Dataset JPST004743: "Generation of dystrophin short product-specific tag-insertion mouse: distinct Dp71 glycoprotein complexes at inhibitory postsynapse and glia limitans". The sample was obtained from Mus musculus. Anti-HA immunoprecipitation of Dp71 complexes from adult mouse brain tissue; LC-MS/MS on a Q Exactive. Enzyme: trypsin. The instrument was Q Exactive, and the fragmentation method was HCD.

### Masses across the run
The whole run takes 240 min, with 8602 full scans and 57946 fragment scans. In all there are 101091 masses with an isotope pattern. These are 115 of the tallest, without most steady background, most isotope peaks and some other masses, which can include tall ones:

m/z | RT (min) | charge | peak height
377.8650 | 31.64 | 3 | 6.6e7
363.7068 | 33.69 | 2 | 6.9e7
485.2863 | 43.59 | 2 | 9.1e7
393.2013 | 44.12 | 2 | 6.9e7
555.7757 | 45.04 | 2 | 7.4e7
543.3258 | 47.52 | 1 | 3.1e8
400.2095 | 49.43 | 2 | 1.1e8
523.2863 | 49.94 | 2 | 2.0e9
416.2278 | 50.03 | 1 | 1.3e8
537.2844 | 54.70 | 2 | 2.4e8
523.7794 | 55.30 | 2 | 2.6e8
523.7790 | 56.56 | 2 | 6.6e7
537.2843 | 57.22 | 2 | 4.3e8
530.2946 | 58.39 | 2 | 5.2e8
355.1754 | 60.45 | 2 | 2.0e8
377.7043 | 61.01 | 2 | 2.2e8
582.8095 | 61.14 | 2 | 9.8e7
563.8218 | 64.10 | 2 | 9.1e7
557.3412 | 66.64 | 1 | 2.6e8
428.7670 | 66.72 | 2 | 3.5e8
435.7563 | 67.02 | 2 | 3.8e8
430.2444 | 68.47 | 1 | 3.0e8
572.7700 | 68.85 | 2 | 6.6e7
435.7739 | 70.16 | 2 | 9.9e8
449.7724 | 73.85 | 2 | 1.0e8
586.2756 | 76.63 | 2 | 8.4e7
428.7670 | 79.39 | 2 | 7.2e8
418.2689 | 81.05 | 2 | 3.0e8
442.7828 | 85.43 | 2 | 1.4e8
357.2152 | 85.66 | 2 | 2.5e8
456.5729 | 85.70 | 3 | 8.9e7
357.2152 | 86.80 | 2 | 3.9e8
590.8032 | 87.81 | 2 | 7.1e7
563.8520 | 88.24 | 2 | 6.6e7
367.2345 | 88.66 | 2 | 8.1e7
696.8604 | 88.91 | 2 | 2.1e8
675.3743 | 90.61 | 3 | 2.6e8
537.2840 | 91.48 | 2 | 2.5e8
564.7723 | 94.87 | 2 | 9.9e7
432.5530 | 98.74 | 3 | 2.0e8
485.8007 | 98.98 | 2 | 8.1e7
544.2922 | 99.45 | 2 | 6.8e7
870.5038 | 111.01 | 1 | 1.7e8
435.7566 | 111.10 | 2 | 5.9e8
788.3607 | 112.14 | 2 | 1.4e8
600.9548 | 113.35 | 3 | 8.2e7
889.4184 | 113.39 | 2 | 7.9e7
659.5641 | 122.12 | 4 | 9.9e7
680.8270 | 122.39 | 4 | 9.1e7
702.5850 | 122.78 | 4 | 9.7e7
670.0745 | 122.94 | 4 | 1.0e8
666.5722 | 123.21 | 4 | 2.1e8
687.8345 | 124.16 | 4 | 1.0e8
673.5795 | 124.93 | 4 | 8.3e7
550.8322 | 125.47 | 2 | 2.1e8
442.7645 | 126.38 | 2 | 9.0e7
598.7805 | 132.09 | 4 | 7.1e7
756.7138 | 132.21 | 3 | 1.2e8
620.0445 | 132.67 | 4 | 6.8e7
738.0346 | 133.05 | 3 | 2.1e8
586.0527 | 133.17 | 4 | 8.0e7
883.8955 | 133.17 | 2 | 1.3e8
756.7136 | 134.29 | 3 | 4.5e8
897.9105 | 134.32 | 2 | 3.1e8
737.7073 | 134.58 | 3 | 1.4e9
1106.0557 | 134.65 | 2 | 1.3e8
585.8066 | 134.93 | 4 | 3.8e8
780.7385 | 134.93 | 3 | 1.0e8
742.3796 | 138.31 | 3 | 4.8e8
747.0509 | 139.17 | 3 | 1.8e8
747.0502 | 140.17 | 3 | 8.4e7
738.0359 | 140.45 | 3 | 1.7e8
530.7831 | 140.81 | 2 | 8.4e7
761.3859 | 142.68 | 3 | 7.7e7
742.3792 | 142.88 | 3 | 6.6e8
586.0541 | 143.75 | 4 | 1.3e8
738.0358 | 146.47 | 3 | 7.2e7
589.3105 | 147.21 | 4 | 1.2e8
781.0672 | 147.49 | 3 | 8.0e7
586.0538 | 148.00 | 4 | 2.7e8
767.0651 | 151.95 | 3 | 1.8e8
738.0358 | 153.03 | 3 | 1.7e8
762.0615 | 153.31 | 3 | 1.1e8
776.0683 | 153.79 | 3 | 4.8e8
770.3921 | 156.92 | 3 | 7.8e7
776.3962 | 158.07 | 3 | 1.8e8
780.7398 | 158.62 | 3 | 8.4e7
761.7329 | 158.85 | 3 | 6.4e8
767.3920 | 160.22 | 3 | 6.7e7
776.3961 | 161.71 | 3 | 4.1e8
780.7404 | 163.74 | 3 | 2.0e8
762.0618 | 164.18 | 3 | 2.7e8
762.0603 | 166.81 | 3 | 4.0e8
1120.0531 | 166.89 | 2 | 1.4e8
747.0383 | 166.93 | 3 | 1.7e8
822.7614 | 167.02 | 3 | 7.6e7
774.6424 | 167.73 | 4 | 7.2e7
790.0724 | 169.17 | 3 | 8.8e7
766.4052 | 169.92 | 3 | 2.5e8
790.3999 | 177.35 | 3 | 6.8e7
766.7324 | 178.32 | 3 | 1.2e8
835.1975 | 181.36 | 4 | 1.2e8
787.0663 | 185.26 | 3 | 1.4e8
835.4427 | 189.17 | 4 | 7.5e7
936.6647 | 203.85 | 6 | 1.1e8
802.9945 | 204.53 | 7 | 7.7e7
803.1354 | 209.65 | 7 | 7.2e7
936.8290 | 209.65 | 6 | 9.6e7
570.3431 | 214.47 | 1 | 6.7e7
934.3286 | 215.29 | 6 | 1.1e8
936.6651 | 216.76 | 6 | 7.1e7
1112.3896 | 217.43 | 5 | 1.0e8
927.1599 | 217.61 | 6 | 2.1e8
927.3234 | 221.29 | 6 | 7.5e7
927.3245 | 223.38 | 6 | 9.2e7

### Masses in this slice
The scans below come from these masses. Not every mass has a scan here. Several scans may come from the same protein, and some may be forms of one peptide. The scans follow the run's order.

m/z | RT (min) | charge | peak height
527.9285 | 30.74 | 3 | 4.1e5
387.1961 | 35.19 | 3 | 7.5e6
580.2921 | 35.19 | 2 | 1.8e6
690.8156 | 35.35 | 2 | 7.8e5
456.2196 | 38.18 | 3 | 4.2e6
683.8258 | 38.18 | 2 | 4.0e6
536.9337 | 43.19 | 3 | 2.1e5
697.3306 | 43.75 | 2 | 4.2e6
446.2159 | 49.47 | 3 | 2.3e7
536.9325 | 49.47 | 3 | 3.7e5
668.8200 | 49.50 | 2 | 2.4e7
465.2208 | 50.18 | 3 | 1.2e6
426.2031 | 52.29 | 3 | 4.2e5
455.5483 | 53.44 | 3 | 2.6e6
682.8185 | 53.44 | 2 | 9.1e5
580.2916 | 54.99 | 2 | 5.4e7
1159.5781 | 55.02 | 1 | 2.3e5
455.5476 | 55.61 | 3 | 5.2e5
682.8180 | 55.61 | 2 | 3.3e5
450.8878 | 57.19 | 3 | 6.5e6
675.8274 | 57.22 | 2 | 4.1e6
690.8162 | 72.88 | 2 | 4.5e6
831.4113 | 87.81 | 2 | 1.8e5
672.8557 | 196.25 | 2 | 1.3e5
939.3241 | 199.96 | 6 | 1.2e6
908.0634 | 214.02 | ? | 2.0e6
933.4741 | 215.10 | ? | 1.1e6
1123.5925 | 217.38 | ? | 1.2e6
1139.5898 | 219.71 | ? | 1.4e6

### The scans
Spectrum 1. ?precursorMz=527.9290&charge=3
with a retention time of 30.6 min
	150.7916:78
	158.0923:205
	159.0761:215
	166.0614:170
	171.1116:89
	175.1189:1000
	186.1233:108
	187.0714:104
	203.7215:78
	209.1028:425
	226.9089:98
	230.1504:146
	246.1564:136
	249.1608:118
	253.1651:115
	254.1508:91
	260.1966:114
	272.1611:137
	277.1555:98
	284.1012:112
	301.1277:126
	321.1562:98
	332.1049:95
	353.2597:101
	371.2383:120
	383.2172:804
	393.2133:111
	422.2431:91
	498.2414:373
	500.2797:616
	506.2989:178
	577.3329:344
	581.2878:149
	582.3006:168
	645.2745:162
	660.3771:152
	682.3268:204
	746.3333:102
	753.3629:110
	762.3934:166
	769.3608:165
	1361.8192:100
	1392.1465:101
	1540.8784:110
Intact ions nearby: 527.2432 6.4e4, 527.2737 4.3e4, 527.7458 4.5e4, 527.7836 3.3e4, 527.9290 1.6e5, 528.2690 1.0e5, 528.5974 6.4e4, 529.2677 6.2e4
Best match: SK[Methyl]YLATASTM[Oxidation]DHAR (confidence 0.90)
From: Isoform 4 of Myelin basic protein (Mbp, P04370-4) (or a close relative)
Interpreted peaks: 175.1189 [y1], 246.1564 [y2], 383.2172 [y3], 498.2414 [y4], 645.2745 [y5], 746.3333 [y6], 230.1504 [b2], 393.2133 [b3], 506.2989 [b4], 577.3329 [b5], 158.0923 [y1-NH3], 682.3268 [y6-CH4SO], 769.3608 [y7-CH4SO], 660.3771 [b6-H2O], 159.0761 [int. AS], 209.1028 [int. HA], 249.1608 [int. YL-CO], 277.1555 [int. YL]

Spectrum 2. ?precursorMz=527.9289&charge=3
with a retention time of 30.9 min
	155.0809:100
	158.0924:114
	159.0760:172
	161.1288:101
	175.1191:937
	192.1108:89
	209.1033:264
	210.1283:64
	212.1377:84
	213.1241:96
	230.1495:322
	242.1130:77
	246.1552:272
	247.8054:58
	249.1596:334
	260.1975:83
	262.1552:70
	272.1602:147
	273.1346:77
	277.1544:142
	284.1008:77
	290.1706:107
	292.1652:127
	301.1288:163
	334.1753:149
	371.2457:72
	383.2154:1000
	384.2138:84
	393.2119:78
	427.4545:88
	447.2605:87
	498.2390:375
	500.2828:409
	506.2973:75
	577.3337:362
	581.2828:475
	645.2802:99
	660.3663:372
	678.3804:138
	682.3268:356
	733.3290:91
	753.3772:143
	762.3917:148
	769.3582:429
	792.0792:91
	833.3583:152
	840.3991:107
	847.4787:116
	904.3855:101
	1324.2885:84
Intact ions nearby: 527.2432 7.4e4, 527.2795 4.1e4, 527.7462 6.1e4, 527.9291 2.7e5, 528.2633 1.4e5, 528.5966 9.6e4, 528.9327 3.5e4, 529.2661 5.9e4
The same precursor as scan 1 and at about the same time. The peaks in common include that scan's b3, b4, b5, y1, y2, y3, y4 and y5.
Best match: SK[Methyl]YLATASTM[Oxidation]DHAR (confidence 0.90)
From: Isoform 4 of Myelin basic protein (Mbp, P04370-4) (or a close relative)
Interpreted peaks: 175.1191 [y1], 246.1552 [y2], 383.2154 [y3], 192.1108 [y3++], 498.2390 [y4], 645.2802 [y5], 833.3583 [y7], 904.3855 [y8], 230.1495 [b2], 393.2119 [b3], 506.2973 [b4], 577.3337 [b5], 678.3804 [b6], 158.0924 [y1-NH3], 682.3268 [y6-CH4SO], 769.3582 [y7-CH4SO], 840.3991 [y8-CH4SO], 212.1377 [b2-H2O], 213.1241 [b2-NH3], 660.3663 [b6-H2O], 159.0760 [int. AS], 209.1033 [int. HA], 249.1596 [int. YL-CO], 277.1544 [int. YL]

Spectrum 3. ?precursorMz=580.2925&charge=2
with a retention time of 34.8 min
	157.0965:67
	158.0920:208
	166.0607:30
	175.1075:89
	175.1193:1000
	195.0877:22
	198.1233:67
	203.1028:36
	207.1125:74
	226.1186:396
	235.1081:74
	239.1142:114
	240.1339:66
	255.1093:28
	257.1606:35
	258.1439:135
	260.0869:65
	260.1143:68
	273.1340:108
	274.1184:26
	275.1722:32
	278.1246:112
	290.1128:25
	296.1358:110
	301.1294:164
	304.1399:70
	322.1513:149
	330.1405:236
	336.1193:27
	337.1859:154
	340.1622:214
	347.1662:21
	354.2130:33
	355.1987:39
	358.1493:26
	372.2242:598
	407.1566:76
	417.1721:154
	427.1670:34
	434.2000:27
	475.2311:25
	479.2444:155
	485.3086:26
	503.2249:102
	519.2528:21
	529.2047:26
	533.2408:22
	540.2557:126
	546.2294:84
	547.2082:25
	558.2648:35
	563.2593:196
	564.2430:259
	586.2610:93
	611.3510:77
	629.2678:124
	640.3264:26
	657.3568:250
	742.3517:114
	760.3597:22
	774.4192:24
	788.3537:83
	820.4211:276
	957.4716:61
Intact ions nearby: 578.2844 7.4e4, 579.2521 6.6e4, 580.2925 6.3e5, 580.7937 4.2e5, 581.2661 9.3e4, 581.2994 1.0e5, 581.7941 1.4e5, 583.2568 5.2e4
Best match: TTHYGS[Formyl]LPQK (confidence 0.90)
From: Isoform 4 of Myelin basic protein (Mbp, P04370-4) (or a close relative)
Interpreted peaks: 275.1722 [y2], 372.2242 [y3], 485.3086 [y4], 657.3568 [y6], 820.4211 [y7], 957.4716 [y8], 479.2444 [y8++], 203.1028 [b2], 340.1622 [b3], 503.2249 [b4], 788.3537 [b7], 257.1606 [y2-H2O], 258.1439 [y2-NH3], 354.2130 [y3-H2O], 355.1987 [y3-NH3], 640.3264 [y6-NH3], 322.1513 [b3-H2O], 434.2000 [b8-H2O++], 175.1075 [a2], 475.2311 [a4], 760.3597 [a7], 336.1193 [int. YGS[Formyl]], 358.1493 [int. HYG]

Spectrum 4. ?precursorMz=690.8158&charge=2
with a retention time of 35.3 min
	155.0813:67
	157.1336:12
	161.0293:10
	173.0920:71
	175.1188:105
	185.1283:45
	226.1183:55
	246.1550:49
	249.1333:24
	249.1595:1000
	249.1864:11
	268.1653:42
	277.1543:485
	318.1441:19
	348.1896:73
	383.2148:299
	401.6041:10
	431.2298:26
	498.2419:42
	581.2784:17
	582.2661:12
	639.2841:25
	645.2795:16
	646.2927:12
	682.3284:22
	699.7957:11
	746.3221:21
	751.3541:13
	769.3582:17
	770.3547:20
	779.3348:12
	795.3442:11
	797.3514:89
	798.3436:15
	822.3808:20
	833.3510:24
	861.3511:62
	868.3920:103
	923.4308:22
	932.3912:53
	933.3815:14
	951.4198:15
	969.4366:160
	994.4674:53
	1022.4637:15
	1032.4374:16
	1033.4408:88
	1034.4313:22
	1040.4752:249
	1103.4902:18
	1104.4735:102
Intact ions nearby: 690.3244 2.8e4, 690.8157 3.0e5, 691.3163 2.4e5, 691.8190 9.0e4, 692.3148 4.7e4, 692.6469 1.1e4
Relative to scan 2, this peptide measures about 201.15 Da lighter. The peaks in common include scan 2's y1, y2, y3, y4 and y5.
Best match: YLATAS[Formyl]TM[Oxidation]DHAR (confidence 0.90)
From: Isoform 4 of Myelin basic protein (Mbp, P04370-4) (or a close relative)
Interpreted peaks: 175.1188 [y1], 246.1550 [y2], 383.2148 [y3], 498.2419 [y4], 645.2795 [y5], 746.3221 [y6], 861.3511 [y7], 932.3912 [y8], 1033.4408 [y9], 1104.4735 [y10], 277.1543 [b2], 348.1896 [b3], 581.2784 [y5-CH4SO], 682.3284 [y6-CH4SO], 797.3514 [y7-CH4SO], 868.3920 [y8-CH4SO], 969.4366 [y9-CH4SO], 1040.4752 [y10-CH4SO], 431.2298 [b4-H2O], 249.1595 [a2], 155.0813 [int. AT-H2O], 157.1336 [int. LA-CO], 173.0920 [int. AT], 185.1283 [int. LA]

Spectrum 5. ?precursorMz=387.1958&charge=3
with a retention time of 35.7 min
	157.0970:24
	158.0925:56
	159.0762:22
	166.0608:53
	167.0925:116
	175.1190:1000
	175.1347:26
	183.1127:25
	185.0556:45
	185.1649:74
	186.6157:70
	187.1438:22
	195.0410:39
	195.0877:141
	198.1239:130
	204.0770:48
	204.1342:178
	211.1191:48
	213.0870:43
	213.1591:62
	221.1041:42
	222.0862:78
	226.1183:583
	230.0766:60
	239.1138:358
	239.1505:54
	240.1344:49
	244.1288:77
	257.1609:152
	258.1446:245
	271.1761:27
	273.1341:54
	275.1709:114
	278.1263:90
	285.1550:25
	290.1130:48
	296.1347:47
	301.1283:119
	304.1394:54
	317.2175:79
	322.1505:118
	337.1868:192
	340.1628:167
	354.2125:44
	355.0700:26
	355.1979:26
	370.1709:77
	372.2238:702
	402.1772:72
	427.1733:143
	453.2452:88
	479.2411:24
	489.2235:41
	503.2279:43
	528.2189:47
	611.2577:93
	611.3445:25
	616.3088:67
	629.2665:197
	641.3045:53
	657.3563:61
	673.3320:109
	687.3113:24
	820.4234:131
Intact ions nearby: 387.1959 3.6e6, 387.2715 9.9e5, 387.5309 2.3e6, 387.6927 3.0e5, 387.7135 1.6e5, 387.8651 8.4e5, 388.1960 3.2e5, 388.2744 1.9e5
Same neutral mass as scan 3, at another charge. Shared peaks include that scan's b3, b4, y2, y3, y6, y7 and y8++.
Best match: TTHYGS[Formyl]LPQK (confidence 0.85)
From: Isoform 4 of Myelin basic protein (Mbp, P04370-4) (or a close relative)
Interpreted peaks: 275.1709 [y2], 372.2238 [y3], 186.6157 [y3++], 657.3563 [y6], 820.4234 [y7], 479.2411 [y8++], 340.1628 [b3], 503.2279 [b4], 257.1609 [y2-H2O], 258.1446 [y2-NH3], 354.2125 [y3-H2O], 355.1979 [y3-NH3], 322.1505 [b3-H2O], 402.1772 [int. THY]

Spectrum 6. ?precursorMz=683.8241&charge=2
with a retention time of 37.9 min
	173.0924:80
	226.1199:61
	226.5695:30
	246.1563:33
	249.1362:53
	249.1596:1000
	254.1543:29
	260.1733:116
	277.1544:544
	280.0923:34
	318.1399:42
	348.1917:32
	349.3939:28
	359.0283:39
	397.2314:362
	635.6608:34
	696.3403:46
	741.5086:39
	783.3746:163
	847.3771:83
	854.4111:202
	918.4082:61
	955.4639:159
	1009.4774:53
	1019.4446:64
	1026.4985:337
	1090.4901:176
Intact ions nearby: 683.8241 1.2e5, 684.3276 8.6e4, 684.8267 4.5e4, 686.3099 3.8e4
Relative to scan 4, this peptide measures about 13.98 Da lighter. Shared peaks include scan 4's b2 and b3. Shifted by that mass: scan 4's y7 to 847.3771, y8 to 918.4082, y9 to 1019.4446, y10 to 1090.4901.
Best match: YLATASTM[Oxidation]DHAR[Methyl] (confidence 0.65); alternatively YLATASTM[Oxidation]D[Methyl]HAR (confidence 0.20)
The doubt is over which residue is modified.
From: Isoform 4 of Myelin basic protein (Mbp, P04370-4) (or a close relative)
Interpreted peaks for the first candidate: 260.1733 [y2], 397.2314 [y3], 847.3771 [y7], 918.4082 [y8], 1019.4446 [y9], 1090.4901 [y10], 277.1544 [b2], 348.1917 [b3], 696.3403 [y6-CH4SO], 783.3746 [y7-CH4SO], 854.4111 [y8-CH4SO], 955.4639 [y9-CH4SO], 1026.4985 [y10-CH4SO], 249.1596 [a2], 173.0924 [int. AT]

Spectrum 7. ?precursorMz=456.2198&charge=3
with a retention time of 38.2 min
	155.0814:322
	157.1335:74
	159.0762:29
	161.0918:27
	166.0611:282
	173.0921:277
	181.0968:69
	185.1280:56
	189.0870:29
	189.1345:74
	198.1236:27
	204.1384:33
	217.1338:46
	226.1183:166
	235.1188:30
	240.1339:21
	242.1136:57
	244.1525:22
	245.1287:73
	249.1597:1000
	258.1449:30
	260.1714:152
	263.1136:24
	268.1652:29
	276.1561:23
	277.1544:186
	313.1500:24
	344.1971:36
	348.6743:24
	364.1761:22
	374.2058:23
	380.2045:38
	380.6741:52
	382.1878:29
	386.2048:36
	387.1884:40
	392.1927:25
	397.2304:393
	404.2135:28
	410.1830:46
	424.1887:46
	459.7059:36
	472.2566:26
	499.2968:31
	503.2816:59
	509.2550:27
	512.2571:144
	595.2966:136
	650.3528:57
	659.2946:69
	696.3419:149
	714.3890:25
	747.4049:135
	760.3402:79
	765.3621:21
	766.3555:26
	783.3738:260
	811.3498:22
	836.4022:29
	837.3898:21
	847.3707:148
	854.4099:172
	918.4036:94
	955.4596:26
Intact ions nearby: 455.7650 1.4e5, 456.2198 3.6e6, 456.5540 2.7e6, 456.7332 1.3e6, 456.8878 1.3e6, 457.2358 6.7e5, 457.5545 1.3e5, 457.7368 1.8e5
Against scan 4, the neutral mass is about 13.98 Da lighter. Shared peaks include that scan's b2. Shifted by that mass: that scan's y7 to 847.3707, y8 to 918.4036.
Best match: YLATASTM[Oxidation]DHAR[Methyl] (confidence 0.90)
From: Isoform 4 of Myelin basic protein (Mbp, P04370-4) (or a close relative)
Interpreted peaks: 189.1345 [y1], 260.1714 [y2], 397.2304 [y3], 512.2571 [y4], 659.2946 [y5], 760.3402 [y6], 380.6741 [y6++], 847.3707 [y7], 424.1887 [y7++], 918.4036 [y8], 459.7059 [y8++], 277.1544 [b2], 380.2045 [y3-NH3], 595.2966 [y5-CH4SO], 696.3419 [y6-CH4SO], 348.6743 [y6-CH4SO++], 783.3738 [y7-CH4SO], 392.1927 [y7-CH4SO++], 854.4099 [y8-CH4SO], 955.4596 [y9-CH4SO], 249.1597 [a2], 155.0814 [int. AT-H2O], 157.1335 [int. LA-CO], 159.0762 [int. AS], 161.0918 [int. ST-CO], 173.0921 [int. AT], 185.1280 [int. LA], 189.0870 [int. ST]

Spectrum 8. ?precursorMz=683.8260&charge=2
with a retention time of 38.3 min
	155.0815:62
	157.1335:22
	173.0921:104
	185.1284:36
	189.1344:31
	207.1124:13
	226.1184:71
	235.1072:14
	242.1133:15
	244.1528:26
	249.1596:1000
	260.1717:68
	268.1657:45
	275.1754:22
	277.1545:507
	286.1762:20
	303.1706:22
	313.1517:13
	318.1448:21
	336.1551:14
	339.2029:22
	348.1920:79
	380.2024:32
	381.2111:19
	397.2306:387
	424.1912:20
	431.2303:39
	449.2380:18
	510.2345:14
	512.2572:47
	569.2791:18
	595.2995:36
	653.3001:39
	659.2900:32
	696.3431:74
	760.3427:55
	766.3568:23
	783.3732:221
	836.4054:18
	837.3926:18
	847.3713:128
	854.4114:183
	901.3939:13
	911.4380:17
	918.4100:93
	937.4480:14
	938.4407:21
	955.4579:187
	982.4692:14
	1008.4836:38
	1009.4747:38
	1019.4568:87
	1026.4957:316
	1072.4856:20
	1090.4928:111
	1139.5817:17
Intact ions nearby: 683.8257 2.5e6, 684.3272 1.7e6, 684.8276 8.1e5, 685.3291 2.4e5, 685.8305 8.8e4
Same neutral mass as scan 7, in a different charge state and at about the same time. Shared peaks include scan 7's y2, y3, y4, y5, y6, y7, y7++ and y8.
Best match: YLATASTM[Oxidation]DHAR[Methyl] (confidence 0.90)
From: Isoform 4 of Myelin basic protein (Mbp, P04370-4) (or a close relative)
Interpreted peaks: 189.1344 [y1], 260.1717 [y2], 397.2306 [y3], 512.2572 [y4], 659.2900 [y5], 760.3427 [y6], 847.3713 [y7], 424.1912 [y7++], 918.4100 [y8], 1019.4568 [y9], 510.2345 [y9++], 1090.4928 [y10], 277.1545 [b2], 348.1920 [b3], 449.2380 [b4], 380.2024 [y3-NH3], 696.3431 [y6-CH4SO], 783.3732 [y7-CH4SO], 854.4114 [y8-CH4SO], 955.4579 [y9-CH4SO], 1026.4957 [y10-CH4SO], 1072.4856 [y10-H2O], 1139.5817 [y11-CH4SO], 431.2303 [b4-H2O], 249.1596 [a2], 155.0815 [int. AT-H2O], 157.1335 [int. LA-CO], 173.0921 [int. AT], 185.1284 [int. LA], 268.1657 [int. LAT-H2O], 286.1762 [int. LAT]

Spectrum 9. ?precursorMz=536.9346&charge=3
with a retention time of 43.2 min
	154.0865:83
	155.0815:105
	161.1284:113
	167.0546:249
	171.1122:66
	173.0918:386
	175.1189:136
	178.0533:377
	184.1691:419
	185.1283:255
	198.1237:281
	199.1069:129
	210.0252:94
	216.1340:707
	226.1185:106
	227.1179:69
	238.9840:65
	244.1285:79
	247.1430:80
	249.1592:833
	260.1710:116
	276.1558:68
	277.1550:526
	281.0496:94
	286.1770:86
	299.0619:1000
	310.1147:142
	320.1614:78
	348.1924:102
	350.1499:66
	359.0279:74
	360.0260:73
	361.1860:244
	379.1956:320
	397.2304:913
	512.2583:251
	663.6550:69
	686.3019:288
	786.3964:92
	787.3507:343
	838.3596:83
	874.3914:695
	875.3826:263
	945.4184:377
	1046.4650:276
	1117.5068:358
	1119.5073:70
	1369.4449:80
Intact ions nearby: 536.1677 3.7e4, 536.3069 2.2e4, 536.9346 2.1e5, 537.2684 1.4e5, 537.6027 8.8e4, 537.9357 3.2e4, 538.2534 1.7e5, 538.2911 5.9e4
Best match: SKYLATASTM[Carbamidomethyl]DHAR (confidence 0.50); alternatively SKYLATASTMD[Carbamidomethyl]HAR (confidence 0.10); alternatively SKYLATASTMDH[Carbamidomethyl]AR (confidence 0.10)
The doubt is over which residue is modified.
From: Isoform 4 of Myelin basic protein (Mbp, P04370-4) (or a close relative), if the peptide is right
Interpreted peaks for the first candidate: 175.1189 [y1], 686.3019 [y5], 787.3507 [y6], 874.3914 [y7], 945.4184 [y8], 1046.4650 [y9], 1117.5068 [y10], 216.1340 [b2], 379.1956 [b3], 198.1237 [b2-H2O], 199.1069 [b2-NH3], 361.1860 [b3-H2O], 226.1185 [int. ATA-H2O], 244.1285 [int. ATA], 286.1770 [int. LAT], 348.1924 [int. YLA]

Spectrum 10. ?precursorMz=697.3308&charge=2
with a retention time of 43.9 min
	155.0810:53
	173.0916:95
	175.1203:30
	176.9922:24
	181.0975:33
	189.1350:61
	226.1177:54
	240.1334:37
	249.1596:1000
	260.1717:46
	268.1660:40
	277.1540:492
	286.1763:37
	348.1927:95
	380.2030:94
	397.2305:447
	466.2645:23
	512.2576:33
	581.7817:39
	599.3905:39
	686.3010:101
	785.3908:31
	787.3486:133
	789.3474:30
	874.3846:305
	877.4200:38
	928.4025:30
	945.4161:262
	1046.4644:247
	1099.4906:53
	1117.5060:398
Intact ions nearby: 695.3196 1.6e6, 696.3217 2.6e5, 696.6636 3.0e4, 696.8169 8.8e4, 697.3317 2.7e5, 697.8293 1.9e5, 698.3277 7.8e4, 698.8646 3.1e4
Best match: YLATASTM[Carbamidomethyl]DHAR (confidence 0.40); alternatively YLATASTMDH[Carbamidomethyl]AR (confidence 0.15); alternatively YLATASTMD[Carbamidomethyl]HAR (confidence 0.15)
The doubt is over which residue is modified.
From: Isoform 4 of Myelin basic protein (Mbp, P04370-4) (or a close relative), if the peptide is right
Interpreted peaks for the first candidate: 175.1203 [y1], 686.3010 [y5], 787.3486 [y6], 874.3846 [y7], 945.4161 [y8], 1046.4644 [y9], 1117.5060 [y10], 277.1540 [b2], 348.1927 [b3], 928.4025 [y8-NH3], 1099.4906 [y10-H2O], 249.1596 [a2], 155.0810 [int. AT-H2O], 173.0916 [int. AT], 268.1660 [int. LAT-H2O], 286.1763 [int. LAT]

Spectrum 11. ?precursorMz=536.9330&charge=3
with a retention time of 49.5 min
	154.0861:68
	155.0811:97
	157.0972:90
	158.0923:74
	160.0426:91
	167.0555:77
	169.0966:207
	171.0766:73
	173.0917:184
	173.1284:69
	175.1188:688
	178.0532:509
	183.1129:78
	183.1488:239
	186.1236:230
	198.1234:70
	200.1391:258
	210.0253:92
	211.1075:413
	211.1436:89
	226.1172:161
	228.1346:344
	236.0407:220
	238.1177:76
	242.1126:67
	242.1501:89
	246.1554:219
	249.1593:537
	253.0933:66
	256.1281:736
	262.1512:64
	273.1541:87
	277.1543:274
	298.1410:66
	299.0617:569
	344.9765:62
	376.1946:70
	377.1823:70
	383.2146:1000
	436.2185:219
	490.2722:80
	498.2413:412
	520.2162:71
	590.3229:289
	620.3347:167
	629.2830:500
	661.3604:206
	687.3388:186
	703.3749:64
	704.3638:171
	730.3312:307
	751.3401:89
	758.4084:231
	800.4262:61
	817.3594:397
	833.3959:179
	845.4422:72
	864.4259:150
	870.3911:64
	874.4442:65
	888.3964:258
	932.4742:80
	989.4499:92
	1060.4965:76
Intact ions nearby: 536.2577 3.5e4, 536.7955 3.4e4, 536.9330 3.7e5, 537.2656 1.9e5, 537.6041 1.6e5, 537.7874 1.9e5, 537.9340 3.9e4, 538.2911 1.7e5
Relative to scan 1, the neutral mass is about 27.01 Da heavier. The peaks in common include that scan's y1, y2, y3 and y4.
Best match: [Carbamidomethyl]-SKYLATASTMDHAR (confidence 0.60); alternatively SK[Carbamidomethyl]YLATASTMDHAR (confidence 0.15)
The doubt is over which residue is modified.
From: Isoform 4 of Myelin basic protein (Mbp, P04370-4) (or a close relative), if the peptide is right
Interpreted peaks for the first candidate: 175.1188 [y1], 246.1554 [y2], 383.2146 [y3], 498.2413 [y4], 629.2830 [y5], 730.3312 [y6], 817.3594 [y7], 888.3964 [y8], 989.4499 [y9], 1060.4965 [y10], 273.1541 [b2], 436.2185 [b3], 620.3347 [b5], 158.0923 [y1-NH3], 870.3911 [y8-H2O], 256.1281 [b2-NH3], 703.3749 [b6-H2O], 704.3638 [b6-NH3], 155.0811 [int. AT-H2O], 173.0917 [int. AT], 249.1593 [int. YL-CO], 253.0933 [int. DH], 277.1543 [int. YL]

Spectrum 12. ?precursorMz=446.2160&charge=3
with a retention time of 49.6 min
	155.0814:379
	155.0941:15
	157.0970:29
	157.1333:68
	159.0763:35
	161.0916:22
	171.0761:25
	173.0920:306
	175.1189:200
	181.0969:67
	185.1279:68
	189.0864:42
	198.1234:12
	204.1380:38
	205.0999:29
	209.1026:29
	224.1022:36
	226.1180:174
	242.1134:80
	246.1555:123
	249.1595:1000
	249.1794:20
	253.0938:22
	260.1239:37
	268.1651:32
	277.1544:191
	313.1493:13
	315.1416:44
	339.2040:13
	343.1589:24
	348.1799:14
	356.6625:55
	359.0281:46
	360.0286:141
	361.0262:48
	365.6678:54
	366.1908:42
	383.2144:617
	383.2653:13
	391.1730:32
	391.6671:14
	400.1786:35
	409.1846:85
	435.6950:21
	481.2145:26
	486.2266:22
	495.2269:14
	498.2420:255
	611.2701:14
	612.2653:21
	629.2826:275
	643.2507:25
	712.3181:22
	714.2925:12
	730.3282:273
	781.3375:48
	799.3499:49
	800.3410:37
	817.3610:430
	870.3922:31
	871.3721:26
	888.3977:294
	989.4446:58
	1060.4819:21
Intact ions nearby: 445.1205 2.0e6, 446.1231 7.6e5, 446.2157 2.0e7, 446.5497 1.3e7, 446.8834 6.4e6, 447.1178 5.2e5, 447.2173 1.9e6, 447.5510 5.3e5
Against scan 8, the neutral mass is about 30.01 Da lighter. The peaks in common include that scan's b2. Moved by the same mass, divided by the ion's charge: that scan's y5 to 629.2826, y6 to 730.3282, y7 to 817.3610, y7++ to 409.1846, y8 to 888.3977.
Best match: YLATASTMDHAR (confidence 0.99)
From: Isoform 4 of Myelin basic protein (Mbp, P04370-4) (or a close relative)
Interpreted peaks: 175.1189 [y1], 246.1555 [y2], 383.2144 [y3], 498.2420 [y4], 629.2826 [y5], 315.1416 [y5++], 730.3282 [y6], 365.6678 [y6++], 817.3610 [y7], 409.1846 [y7++], 888.3977 [y8], 989.4446 [y9], 495.2269 [y9++], 1060.4819 [y10], 277.1544 [b2], 366.1908 [y3-NH3], 481.2145 [y4-NH3], 611.2701 [y5-H2O], 712.3181 [y6-H2O], 356.6625 [y6-H2O++], 799.3499 [y7-H2O], 800.3410 [y7-NH3], 400.1786 [y7-H2O++], 870.3922 [y8-H2O], 871.3721 [y8-NH3], 435.6950 [y8-H2O++], 249.1595 [a2], 155.0814 [int. AT-H2O], 157.1333 [int. LA-CO], 159.0763 [int. AS], 161.0916 [int. ST-CO], 171.0761 [int. ST-H2O], 173.0920 [int. AT], 185.1279 [int. LA], 189.0864 [int. ST], 209.1026 [int. HA], 242.1134 [int. TAS-H2O], 253.0938 [int. DH], 260.1239 [int. TAS]

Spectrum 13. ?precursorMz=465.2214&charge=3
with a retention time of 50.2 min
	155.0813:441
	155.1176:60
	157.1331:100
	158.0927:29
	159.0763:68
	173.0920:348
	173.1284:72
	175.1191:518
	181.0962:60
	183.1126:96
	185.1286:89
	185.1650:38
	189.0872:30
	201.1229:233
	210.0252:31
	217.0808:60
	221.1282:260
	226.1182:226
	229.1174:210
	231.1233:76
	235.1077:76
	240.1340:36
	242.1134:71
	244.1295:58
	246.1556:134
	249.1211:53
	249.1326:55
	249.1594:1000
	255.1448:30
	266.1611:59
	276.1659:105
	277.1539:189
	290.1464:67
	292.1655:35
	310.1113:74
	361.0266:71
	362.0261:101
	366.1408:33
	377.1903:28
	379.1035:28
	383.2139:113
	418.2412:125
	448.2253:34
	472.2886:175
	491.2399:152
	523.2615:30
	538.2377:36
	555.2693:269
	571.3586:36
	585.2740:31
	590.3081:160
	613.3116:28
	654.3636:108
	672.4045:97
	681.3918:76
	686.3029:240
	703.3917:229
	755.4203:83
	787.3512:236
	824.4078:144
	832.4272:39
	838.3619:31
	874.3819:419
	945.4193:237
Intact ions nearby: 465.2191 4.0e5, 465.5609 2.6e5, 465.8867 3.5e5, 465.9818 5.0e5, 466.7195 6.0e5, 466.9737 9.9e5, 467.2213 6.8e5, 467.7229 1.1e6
Against scan 12, the neutral mass is about 57.02 Da heavier. Recurring here: scan 12's b2, y1, y2 and y3. Shifted by that mass: that scan's y5 to 686.3029, y6 to 787.3512, y7 to 874.3819, y8 to 945.4193.
Best match: YLATASTMD[Carbamidomethyl]HAR (confidence 0.70)
From: Isoform 4 of Myelin basic protein (Mbp, P04370-4) (or a close relative), if the peptide is right
Interpreted peaks: 175.1191 [y1], 246.1556 [y2], 383.2139 [y3], 686.3029 [y5], 787.3512 [y6], 874.3819 [y7], 945.4193 [y8], 277.1539 [b2], 158.0927 [y1-NH3], 538.2377 [y4-NH3], 249.1594 [a2], 155.0813 [int. AT-H2O], 157.1331 [int. LA-CO], 159.0763 [int. AS], 173.0920 [int. AT], 185.1286 [int. LA], 189.0872 [int. ST], 226.1182 [int. ATA-H2O], 244.1295 [int. ATA], 310.1113 [int. D[Carbamidomethyl]H]

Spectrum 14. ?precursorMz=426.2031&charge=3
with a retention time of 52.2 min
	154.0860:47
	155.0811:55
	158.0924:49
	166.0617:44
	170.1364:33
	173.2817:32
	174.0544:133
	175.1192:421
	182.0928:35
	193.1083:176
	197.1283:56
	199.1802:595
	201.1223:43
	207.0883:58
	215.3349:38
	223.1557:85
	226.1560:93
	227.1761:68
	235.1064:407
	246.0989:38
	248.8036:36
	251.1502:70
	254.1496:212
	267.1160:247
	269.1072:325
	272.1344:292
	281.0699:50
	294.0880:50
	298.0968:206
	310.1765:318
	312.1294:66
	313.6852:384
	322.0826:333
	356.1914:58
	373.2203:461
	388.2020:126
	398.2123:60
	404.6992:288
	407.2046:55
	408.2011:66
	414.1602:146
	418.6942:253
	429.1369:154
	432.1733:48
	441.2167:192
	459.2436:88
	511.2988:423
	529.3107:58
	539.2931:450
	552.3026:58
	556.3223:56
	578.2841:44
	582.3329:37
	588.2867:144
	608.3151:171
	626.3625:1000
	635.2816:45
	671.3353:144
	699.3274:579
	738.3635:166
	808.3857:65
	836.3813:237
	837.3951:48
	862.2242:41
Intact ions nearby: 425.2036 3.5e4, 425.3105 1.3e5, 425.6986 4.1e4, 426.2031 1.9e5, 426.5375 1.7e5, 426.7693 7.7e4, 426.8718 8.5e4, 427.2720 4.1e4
Best match: S[Formyl]RPGLC[Carbamidomethyl]HMYK (confidence 0.55); alternatively [Formyl]-SRPGLC[Carbamidomethyl]HMYK (confidence 0.25)
The doubt is over which residue is modified.
From: Isoform 4 of Myelin basic protein (Mbp, P04370-4), if the peptide is right
Interpreted peaks for the first candidate: 310.1765 [y2], 441.2167 [y3], 272.1344 [b2], 539.2931 [b5], 699.3274 [b6], 836.3813 [b7], 418.6942 [b7++], 408.2011 [b4-H2O], 511.2988 [a5], 808.3857 [a7], 429.1369 [int. C[Carbamidomethyl]HM], 432.1733 [int. HMY]

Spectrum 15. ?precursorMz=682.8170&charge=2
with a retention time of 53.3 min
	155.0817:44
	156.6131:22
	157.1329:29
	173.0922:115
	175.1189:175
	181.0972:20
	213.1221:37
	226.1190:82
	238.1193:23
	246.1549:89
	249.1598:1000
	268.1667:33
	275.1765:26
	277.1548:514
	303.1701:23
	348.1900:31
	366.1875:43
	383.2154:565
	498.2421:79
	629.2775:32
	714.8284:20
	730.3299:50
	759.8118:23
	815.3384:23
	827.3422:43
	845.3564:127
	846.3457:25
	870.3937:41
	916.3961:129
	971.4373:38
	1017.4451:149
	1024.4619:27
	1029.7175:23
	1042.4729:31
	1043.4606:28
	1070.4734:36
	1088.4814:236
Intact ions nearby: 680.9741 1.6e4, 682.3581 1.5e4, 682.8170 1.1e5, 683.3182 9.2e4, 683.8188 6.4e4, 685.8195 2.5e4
Compared with scan 4, this peptide measures about 16.00 Da lighter. Recurring here: that scan's b2, b3, y1, y2, y3 and y4. Moved by the same mass: scan 4's y5 to 629.2775, y6 to 730.3299, y7 to 845.3564, y8 to 916.3961, y9 to 1017.4451.
Best match: YLATAS[Formyl]TMDHAR (confidence 0.90)
From: Isoform 4 of Myelin basic protein (Mbp, P04370-4) (or a close relative)
Interpreted peaks: 175.1189 [y1], 246.1549 [y2], 383.2154 [y3], 498.2421 [y4], 629.2775 [y5], 730.3299 [y6], 845.3564 [y7], 916.3961 [y8], 1017.4451 [y9], 1088.4814 [y10], 277.1548 [b2], 348.1900 [b3], 366.1875 [y3-NH3], 827.3422 [y7-H2O], 1070.4734 [y10-H2O], 249.1598 [a2], 155.0817 [int. AT-H2O], 173.0922 [int. AT]

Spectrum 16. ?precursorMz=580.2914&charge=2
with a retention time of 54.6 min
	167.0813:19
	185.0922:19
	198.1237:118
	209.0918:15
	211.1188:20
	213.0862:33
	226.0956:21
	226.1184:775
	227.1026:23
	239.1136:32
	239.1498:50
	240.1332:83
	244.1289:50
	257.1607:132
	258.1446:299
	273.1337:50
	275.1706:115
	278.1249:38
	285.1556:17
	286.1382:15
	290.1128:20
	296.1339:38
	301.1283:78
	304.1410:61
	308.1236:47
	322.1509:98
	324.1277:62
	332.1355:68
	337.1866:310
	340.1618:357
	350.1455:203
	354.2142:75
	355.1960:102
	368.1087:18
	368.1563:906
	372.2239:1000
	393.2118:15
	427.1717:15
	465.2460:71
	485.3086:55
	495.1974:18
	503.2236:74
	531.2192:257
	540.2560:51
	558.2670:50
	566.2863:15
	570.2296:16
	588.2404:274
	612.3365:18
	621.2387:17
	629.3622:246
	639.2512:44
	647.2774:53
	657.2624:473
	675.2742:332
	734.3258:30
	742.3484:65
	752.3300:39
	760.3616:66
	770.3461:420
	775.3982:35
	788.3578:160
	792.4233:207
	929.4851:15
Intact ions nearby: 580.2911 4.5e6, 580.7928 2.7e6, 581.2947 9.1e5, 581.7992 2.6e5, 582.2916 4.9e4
Same precursor as scan 3, but 20 min later. A modification may sit on another residue here, which would move the fragments between the two sites. The peaks in common include that scan's b7, y2, y3 and y4.
Best match: [Formyl]-TTHYGSLPQK (confidence 0.90)
From: Isoform 4 of Myelin basic protein (Mbp, P04370-4) (or a close relative)
Interpreted peaks: 275.1706 [y2], 372.2239 [y3], 485.3086 [y4], 629.3622 [y6], 792.4233 [y7], 929.4851 [y8], 465.2460 [y8++], 368.1563 [b3], 531.2192 [b4], 588.2404 [b5], 675.2742 [b6], 788.3578 [b7], 257.1607 [y2-H2O], 258.1446 [y2-NH3], 354.2142 [y3-H2O], 355.1960 [y3-NH3], 612.3365 [y6-NH3], 775.3982 [y7-NH3], 213.0862 [b2-H2O], 350.1455 [b3-H2O], 570.2296 [b5-H2O], 657.2624 [b6-H2O], 770.3461 [b7-H2O], 340.1618 [a3], 503.2236 [a4], 647.2774 [a6], 760.3616 [a7], 198.1237 [int. PQ-CO], 211.1188 [int. TH-CO], 226.1184 [int. PQ], 239.1136 [int. TH], 273.1337 [int. HY-CO], 290.1128 [int. YGS-H2O], 301.1283 [int. HY], 308.1236 [int. YGS]

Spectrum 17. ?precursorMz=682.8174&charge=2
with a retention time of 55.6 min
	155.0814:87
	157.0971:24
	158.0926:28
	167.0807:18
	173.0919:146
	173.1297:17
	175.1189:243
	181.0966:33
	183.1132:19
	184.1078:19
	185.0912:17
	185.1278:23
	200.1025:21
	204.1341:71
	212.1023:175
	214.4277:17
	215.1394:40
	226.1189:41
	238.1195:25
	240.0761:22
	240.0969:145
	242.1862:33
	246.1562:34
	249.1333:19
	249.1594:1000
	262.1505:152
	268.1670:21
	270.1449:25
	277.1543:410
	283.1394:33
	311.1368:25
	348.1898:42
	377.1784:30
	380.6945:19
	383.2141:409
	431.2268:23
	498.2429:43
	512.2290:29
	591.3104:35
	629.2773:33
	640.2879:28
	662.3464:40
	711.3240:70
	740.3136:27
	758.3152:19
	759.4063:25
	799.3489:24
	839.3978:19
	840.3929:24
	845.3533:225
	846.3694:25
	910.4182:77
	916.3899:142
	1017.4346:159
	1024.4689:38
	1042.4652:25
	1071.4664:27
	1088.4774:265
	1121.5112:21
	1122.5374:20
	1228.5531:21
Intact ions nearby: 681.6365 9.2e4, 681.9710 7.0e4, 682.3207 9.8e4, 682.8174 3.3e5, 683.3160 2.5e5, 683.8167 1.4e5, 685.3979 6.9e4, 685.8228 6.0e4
Same precursor as scan 15, but 2 min later. A modification may sit on another residue here, which would move the fragments between the two sites. The peaks in common include scan 15's y2, y3, y4, y5, y7, y8, y9 and y10.
Best match: YLATAST[Formyl]MDHAR (confidence 0.80); alternatively YLATAS[Formyl]TMDHAR (confidence 0.10)
The doubt is over which residue is modified.
From: Isoform 4 of Myelin basic protein (Mbp, P04370-4) (or a close relative)
Interpreted peaks for the first candidate: 175.1189 [y1], 246.1562 [y2], 383.2141 [y3], 498.2429 [y4], 629.2773 [y5], 758.3152 [y6], 845.3533 [y7], 916.3899 [y8], 1017.4346 [y9], 1088.4774 [y10], 277.1543 [b2], 348.1898 [b3], 158.0926 [y1-NH3], 740.3136 [y6-H2O], 1071.4664 [y10-NH3], 431.2268 [b4-H2O], 249.1594 [a2], 155.0814 [int. AT-H2O], 173.0919 [int. AT], 185.1278 [int. LA]

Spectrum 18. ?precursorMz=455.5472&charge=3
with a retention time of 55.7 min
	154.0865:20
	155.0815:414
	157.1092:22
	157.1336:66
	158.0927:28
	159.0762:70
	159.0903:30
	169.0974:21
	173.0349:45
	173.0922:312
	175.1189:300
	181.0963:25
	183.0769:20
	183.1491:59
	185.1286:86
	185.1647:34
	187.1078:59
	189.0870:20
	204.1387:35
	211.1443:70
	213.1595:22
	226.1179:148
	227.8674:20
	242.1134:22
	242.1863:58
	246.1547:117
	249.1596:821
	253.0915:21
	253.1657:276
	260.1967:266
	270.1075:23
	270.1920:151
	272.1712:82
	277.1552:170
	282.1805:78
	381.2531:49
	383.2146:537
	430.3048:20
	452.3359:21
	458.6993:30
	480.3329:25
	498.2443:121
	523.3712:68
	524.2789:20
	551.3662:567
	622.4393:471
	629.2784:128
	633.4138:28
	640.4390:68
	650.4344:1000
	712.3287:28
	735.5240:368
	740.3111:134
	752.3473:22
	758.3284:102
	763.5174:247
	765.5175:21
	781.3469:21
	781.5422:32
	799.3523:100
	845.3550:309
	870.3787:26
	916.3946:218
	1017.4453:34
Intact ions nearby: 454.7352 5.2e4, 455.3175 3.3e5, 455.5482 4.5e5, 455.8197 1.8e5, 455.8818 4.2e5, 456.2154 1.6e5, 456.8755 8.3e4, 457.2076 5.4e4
The same neutral mass as scan 15, at another charge, but 2 min later. A modification may sit on another residue here, which would move the fragments between the two sites. Shared peaks include that scan's y1, y2, y3, y4, y5, y7, y8 and y9.
Best match: YLATAST[Formyl]MDHAR (confidence 0.80); alternatively YLATAS[Formyl]TMDHAR (confidence 0.10)
The doubt is over which residue is modified.
From: Isoform 4 of Myelin basic protein (Mbp, P04370-4) (or a close relative)
Interpreted peaks for the first candidate: 175.1189 [y1], 246.1547 [y2], 383.2146 [y3], 498.2443 [y4], 629.2784 [y5], 758.3284 [y6], 845.3550 [y7], 916.3946 [y8], 458.6993 [y8++], 1017.4453 [y9], 277.1552 [b2], 157.1092 [y1-H2O], 158.0927 [y1-NH3], 740.3111 [y6-H2O], 249.1596 [a2]

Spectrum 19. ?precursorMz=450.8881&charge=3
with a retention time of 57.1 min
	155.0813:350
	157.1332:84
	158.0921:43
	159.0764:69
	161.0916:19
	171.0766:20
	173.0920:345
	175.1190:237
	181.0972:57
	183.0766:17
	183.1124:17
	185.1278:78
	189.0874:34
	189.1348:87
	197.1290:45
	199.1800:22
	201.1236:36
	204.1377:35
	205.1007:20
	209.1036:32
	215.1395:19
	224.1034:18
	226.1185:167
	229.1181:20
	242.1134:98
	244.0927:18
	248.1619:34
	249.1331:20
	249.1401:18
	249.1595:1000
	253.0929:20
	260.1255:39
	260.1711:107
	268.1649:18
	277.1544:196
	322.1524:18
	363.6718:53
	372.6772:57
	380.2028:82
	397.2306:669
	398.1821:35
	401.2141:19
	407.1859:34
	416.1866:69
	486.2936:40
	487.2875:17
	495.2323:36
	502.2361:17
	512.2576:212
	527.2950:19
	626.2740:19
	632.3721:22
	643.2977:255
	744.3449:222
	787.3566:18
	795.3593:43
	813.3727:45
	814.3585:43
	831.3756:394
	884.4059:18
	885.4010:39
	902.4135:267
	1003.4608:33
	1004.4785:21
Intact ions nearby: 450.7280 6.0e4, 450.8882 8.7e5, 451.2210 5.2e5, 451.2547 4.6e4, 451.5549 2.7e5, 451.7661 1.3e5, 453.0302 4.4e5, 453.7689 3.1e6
Relative to scan 12, this peptide measures about 14.02 Da heavier. The peaks in common include that scan's b2. Moved by the same mass: that scan's y1 to 189.1348, y2 to 260.1711, y3 to 397.2306, y4 to 512.2576, y5 to 643.2977.
Best match: YLATASTMDHAR[Methyl] (confidence 0.85)
From: Isoform 4 of Myelin basic protein (Mbp, P04370-4) (or a close relative)
Interpreted peaks: 189.1348 [y1], 260.1711 [y2], 397.2306 [y3], 512.2576 [y4], 643.2977 [y5], 322.1524 [y5++], 744.3449 [y6], 372.6772 [y6++], 831.3756 [y7], 902.4135 [y8], 1003.4608 [y9], 502.2361 [y9++], 277.1544 [b2], 380.2028 [y3-NH3], 495.2323 [y4-NH3], 626.2740 [y5-NH3], 363.6718 [y6-H2O++], 813.3727 [y7-H2O], 814.3585 [y7-NH3], 407.1859 [y7-H2O++], 884.4059 [y8-H2O], 249.1595 [a2], 155.0813 [int. AT-H2O], 157.1332 [int. LA-CO], 159.0764 [int. AS], 161.0916 [int. ST-CO], 171.0766 [int. ST-H2O], 173.0920 [int. AT], 185.1278 [int. LA], 189.0874 [int. ST], 209.1036 [int. HA], 242.1134 [int. TAS-H2O], 253.0929 [int. DH], 260.1255 [int. TAS]

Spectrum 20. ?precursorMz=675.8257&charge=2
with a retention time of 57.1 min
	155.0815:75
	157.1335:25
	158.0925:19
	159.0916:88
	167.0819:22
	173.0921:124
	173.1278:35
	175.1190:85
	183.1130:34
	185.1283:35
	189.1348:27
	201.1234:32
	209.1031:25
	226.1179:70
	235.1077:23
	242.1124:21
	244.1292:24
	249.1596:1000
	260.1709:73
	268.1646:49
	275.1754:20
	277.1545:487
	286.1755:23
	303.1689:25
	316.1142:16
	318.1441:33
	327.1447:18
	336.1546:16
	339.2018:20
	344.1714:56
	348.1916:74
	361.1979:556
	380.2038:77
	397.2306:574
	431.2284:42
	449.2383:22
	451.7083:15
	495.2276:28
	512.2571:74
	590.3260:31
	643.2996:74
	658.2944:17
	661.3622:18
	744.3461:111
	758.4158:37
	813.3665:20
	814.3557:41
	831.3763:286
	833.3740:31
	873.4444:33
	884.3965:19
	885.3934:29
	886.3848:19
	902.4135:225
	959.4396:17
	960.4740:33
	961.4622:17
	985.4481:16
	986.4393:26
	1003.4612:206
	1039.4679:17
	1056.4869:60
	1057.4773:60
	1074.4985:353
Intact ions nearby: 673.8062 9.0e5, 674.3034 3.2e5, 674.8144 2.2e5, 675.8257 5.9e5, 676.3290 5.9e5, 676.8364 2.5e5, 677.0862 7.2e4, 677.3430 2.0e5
The same neutral mass as scan 19, in a different charge state and at about the same time. Shared peaks include scan 19's y2, y3, y4, y5, y6, y7, y8 and y9.
Best match: YLATASTMDHAR[Methyl] (confidence 0.75)
From: Isoform 4 of Myelin basic protein (Mbp, P04370-4) (or a close relative), if the peptide is right
Interpreted peaks: 189.1348 [y1], 260.1709 [y2], 397.2306 [y3], 512.2571 [y4], 643.2996 [y5], 744.3461 [y6], 831.3763 [y7], 902.4135 [y8], 451.7083 [y8++], 1003.4612 [y9], 1074.4985 [y10], 277.1545 [b2], 348.1916 [b3], 449.2383 [b4], 380.2038 [y3-NH3], 495.2276 [y4-NH3], 813.3665 [y7-H2O], 814.3557 [y7-NH3], 884.3965 [y8-H2O], 885.3934 [y8-NH3], 985.4481 [y9-H2O], 986.4393 [y9-NH3], 1056.4869 [y10-H2O], 1057.4773 [y10-NH3], 431.2284 [b4-H2O], 249.1596 [a2], 155.0815 [int. AT-H2O], 157.1335 [int. LA-CO], 173.0921 [int. AT], 185.1283 [int. LA], 209.1031 [int. HA], 226.1179 [int. ATA-H2O], 244.1292 [int. ATA], 268.1646 [int. LAT-H2O], 286.1755 [int. LAT]

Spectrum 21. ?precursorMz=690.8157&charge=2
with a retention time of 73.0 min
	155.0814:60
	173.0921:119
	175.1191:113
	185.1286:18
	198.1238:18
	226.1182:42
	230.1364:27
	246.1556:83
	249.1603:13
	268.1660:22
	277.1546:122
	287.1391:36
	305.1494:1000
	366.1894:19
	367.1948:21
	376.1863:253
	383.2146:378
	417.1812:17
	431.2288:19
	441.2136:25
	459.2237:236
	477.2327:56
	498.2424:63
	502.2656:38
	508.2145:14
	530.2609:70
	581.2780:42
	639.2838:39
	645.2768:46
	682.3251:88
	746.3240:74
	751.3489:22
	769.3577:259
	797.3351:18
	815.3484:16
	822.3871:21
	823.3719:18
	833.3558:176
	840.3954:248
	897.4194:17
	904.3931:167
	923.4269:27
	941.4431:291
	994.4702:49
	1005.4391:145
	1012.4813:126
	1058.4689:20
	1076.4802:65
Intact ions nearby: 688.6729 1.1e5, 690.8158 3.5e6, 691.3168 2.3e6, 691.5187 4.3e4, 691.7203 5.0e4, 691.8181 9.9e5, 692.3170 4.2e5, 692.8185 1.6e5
The same precursor as scan 4, but 38 min later. A modification may sit on another residue here, which would move the fragments between the two sites. Recurring here: scan 4's y1, y2, y3, y4, y5 and y6.
Best match: [Formyl]-YLATASTM[Oxidation]DHAR (confidence 0.90)
From: Isoform 4 of Myelin basic protein (Mbp, P04370-4) (or a close relative)
Interpreted peaks: 175.1191 [y1], 246.1556 [y2], 383.2146 [y3], 498.2424 [y4], 645.2768 [y5], 746.3240 [y6], 833.3558 [y7], 417.1812 [y7++], 904.3931 [y8], 1005.4391 [y9], 1076.4802 [y10], 305.1494 [b2], 376.1863 [b3], 477.2327 [b4], 366.1894 [y3-NH3], 581.2780 [y5-CH4SO], 682.3251 [y6-CH4SO], 769.3577 [y7-CH4SO], 815.3484 [y7-H2O], 840.3954 [y8-CH4SO], 941.4431 [y9-CH4SO], 1012.4813 [y10-CH4SO], 1058.4689 [y10-H2O], 287.1391 [b2-H2O], 459.2237 [b4-H2O], 530.2609 [b5-H2O], 277.1546 [a2], 155.0814 [int. AT-H2O], 173.0921 [int. AT], 185.1286 [int. LA]

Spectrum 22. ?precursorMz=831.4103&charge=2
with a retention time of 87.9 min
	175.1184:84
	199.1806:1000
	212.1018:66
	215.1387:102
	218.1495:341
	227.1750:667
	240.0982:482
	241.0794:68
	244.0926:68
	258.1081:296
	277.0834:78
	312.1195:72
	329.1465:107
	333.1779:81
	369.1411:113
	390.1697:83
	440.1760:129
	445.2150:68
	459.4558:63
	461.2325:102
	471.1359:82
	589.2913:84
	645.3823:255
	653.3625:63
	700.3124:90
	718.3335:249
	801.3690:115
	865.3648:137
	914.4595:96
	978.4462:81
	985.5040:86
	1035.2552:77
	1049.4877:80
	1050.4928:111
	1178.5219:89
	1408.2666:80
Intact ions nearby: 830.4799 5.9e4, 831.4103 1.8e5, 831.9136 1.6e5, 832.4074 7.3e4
Best match: LLEQEALM[Oxidation]EQQDAK (confidence 0.99)
From: Formin-like protein 2 (Fmnl2, A2APV2)
Interpreted peaks: 218.1495 [y2], 333.1779 [y3], 461.2325 [y4], 589.2913 [y5], 718.3335 [y6], 865.3648 [y7], 978.4462 [y8], 1049.4877 [y9], 1178.5219 [y10], 227.1750 [b2], 700.3124 [y6-H2O], 801.3690 [y7-CH4SO], 914.4595 [y8-CH4SO], 199.1806 [a2], 240.0982 [int. EQ-H2O], 244.0926 [int. QD], 258.1081 [int. EQ], 277.0834 [int. M[Oxidation]E], 329.1465 [int. QEA], 390.1697 [int. LM[Oxidation]E]

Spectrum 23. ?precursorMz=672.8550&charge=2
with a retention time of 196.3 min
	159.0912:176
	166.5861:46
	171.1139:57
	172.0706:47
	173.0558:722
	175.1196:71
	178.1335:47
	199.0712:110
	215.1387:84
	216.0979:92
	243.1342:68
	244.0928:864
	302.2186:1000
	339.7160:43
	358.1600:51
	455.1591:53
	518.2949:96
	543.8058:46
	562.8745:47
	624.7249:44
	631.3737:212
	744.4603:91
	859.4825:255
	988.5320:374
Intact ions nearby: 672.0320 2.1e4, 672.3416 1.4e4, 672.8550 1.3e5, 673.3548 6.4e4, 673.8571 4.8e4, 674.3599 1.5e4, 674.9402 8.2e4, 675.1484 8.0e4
Best match: DGAIEDIITDLR[Methyl] (confidence 0.65); alternatively DGAIEDIITD[Methyl]LR (confidence 0.10)
The doubt is over which residue is modified.
From: a variant or close relative of Formin-like protein 2 (Fmnl2, A2APV2), if the peptide is right
Interpreted peaks for the first candidate: 302.2186 [y2], 518.2949 [y4], 631.3737 [y5], 744.4603 [y6], 859.4825 [y7], 988.5320 [y8], 173.0558 [b2], 244.0928 [b3], 216.0979 [a3], 215.1387 [int. IT], 243.1342 [int. IE], 358.1600 [int. IED]

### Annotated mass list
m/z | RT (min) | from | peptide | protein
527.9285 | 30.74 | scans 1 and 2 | SK[Methyl]YLATASTM[Oxidation]DHAR | Mbp (or a close relative)
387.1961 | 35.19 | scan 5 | TTHYGS[Formyl]LPQK | Mbp (or a close relative)
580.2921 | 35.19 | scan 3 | TTHYGS[Formyl]LPQK | Mbp (or a close relative)
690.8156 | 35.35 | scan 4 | YLATAS[Formyl]TM[Oxidation]DHAR | Mbp (or a close relative)
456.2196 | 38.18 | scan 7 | YLATASTM[Oxidation]DHAR[Methyl] | Mbp (or a close relative)
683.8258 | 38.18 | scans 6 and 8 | YLATASTM[Oxidation]DHAR[Methyl] | Mbp (or a close relative)
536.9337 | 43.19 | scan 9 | SKYLATASTM[Carbamidomethyl]DHAR (uncertain) | Mbp (or a close relative), if the peptide is right
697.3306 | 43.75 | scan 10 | YLATASTM[Carbamidomethyl]DHAR (only a guess) | Mbp (or a close relative), if the peptide is right
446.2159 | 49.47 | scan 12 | YLATASTMDHAR | Mbp (or a close relative)
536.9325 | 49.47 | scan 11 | [Carbamidomethyl]-SKYLATASTMDHAR (uncertain) | Mbp (or a close relative), if the peptide is right
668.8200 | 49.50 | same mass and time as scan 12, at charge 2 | YLATASTMDHAR | Mbp (or a close relative)
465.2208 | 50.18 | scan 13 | YLATASTMD[Carbamidomethyl]HAR (uncertain) | Mbp (or a close relative), if the peptide is right
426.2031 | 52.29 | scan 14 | S[Formyl]RPGLC[Carbamidomethyl]HMYK (uncertain) | Mbp, if the peptide is right
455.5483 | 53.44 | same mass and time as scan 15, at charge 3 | YLATAS[Formyl]TMDHAR | Mbp (or a close relative)
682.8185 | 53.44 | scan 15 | YLATAS[Formyl]TMDHAR | Mbp (or a close relative)
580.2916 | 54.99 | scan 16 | [Formyl]-TTHYGSLPQK | Mbp (or a close relative)
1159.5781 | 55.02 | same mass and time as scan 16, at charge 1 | [Formyl]-TTHYGSLPQK | Mbp (or a close relative)
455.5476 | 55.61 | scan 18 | YLATAST[Formyl]MDHAR (site uncertain) | Mbp (or a close relative)
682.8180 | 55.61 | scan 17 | YLATAST[Formyl]MDHAR (site uncertain) | Mbp (or a close relative)
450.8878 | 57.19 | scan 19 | YLATASTMDHAR[Methyl] | Mbp (or a close relative)
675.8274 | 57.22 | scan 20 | YLATASTMDHAR[Methyl] (uncertain) | Mbp (or a close relative), if the peptide is right
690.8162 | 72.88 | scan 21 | [Formyl]-YLATASTM[Oxidation]DHAR | Mbp (or a close relative)
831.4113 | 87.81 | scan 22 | LLEQEALM[Oxidation]EQQDAK | Fmnl2
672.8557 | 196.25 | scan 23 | DGAIEDIITDLR[Methyl] (uncertain) | a variant or close relative of Fmnl2, if the peptide is right
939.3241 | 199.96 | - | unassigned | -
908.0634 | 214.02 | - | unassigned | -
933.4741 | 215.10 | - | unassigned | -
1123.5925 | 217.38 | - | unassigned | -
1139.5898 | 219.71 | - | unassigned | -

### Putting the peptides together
- Scans 1, 2, 3, 4, 5, 6, 7, 8, 12, 15, 16, 17, 18, 19 and 21: 3 peptides of Isoform 4 of Myelin basic protein (Mbp, P04370-4). These scans cover residues 11-24 and 89-98 of its 195 residues. Each could also come from a close relative. Scans 9, 10, 11, 13, 14 and 20 may belong here too.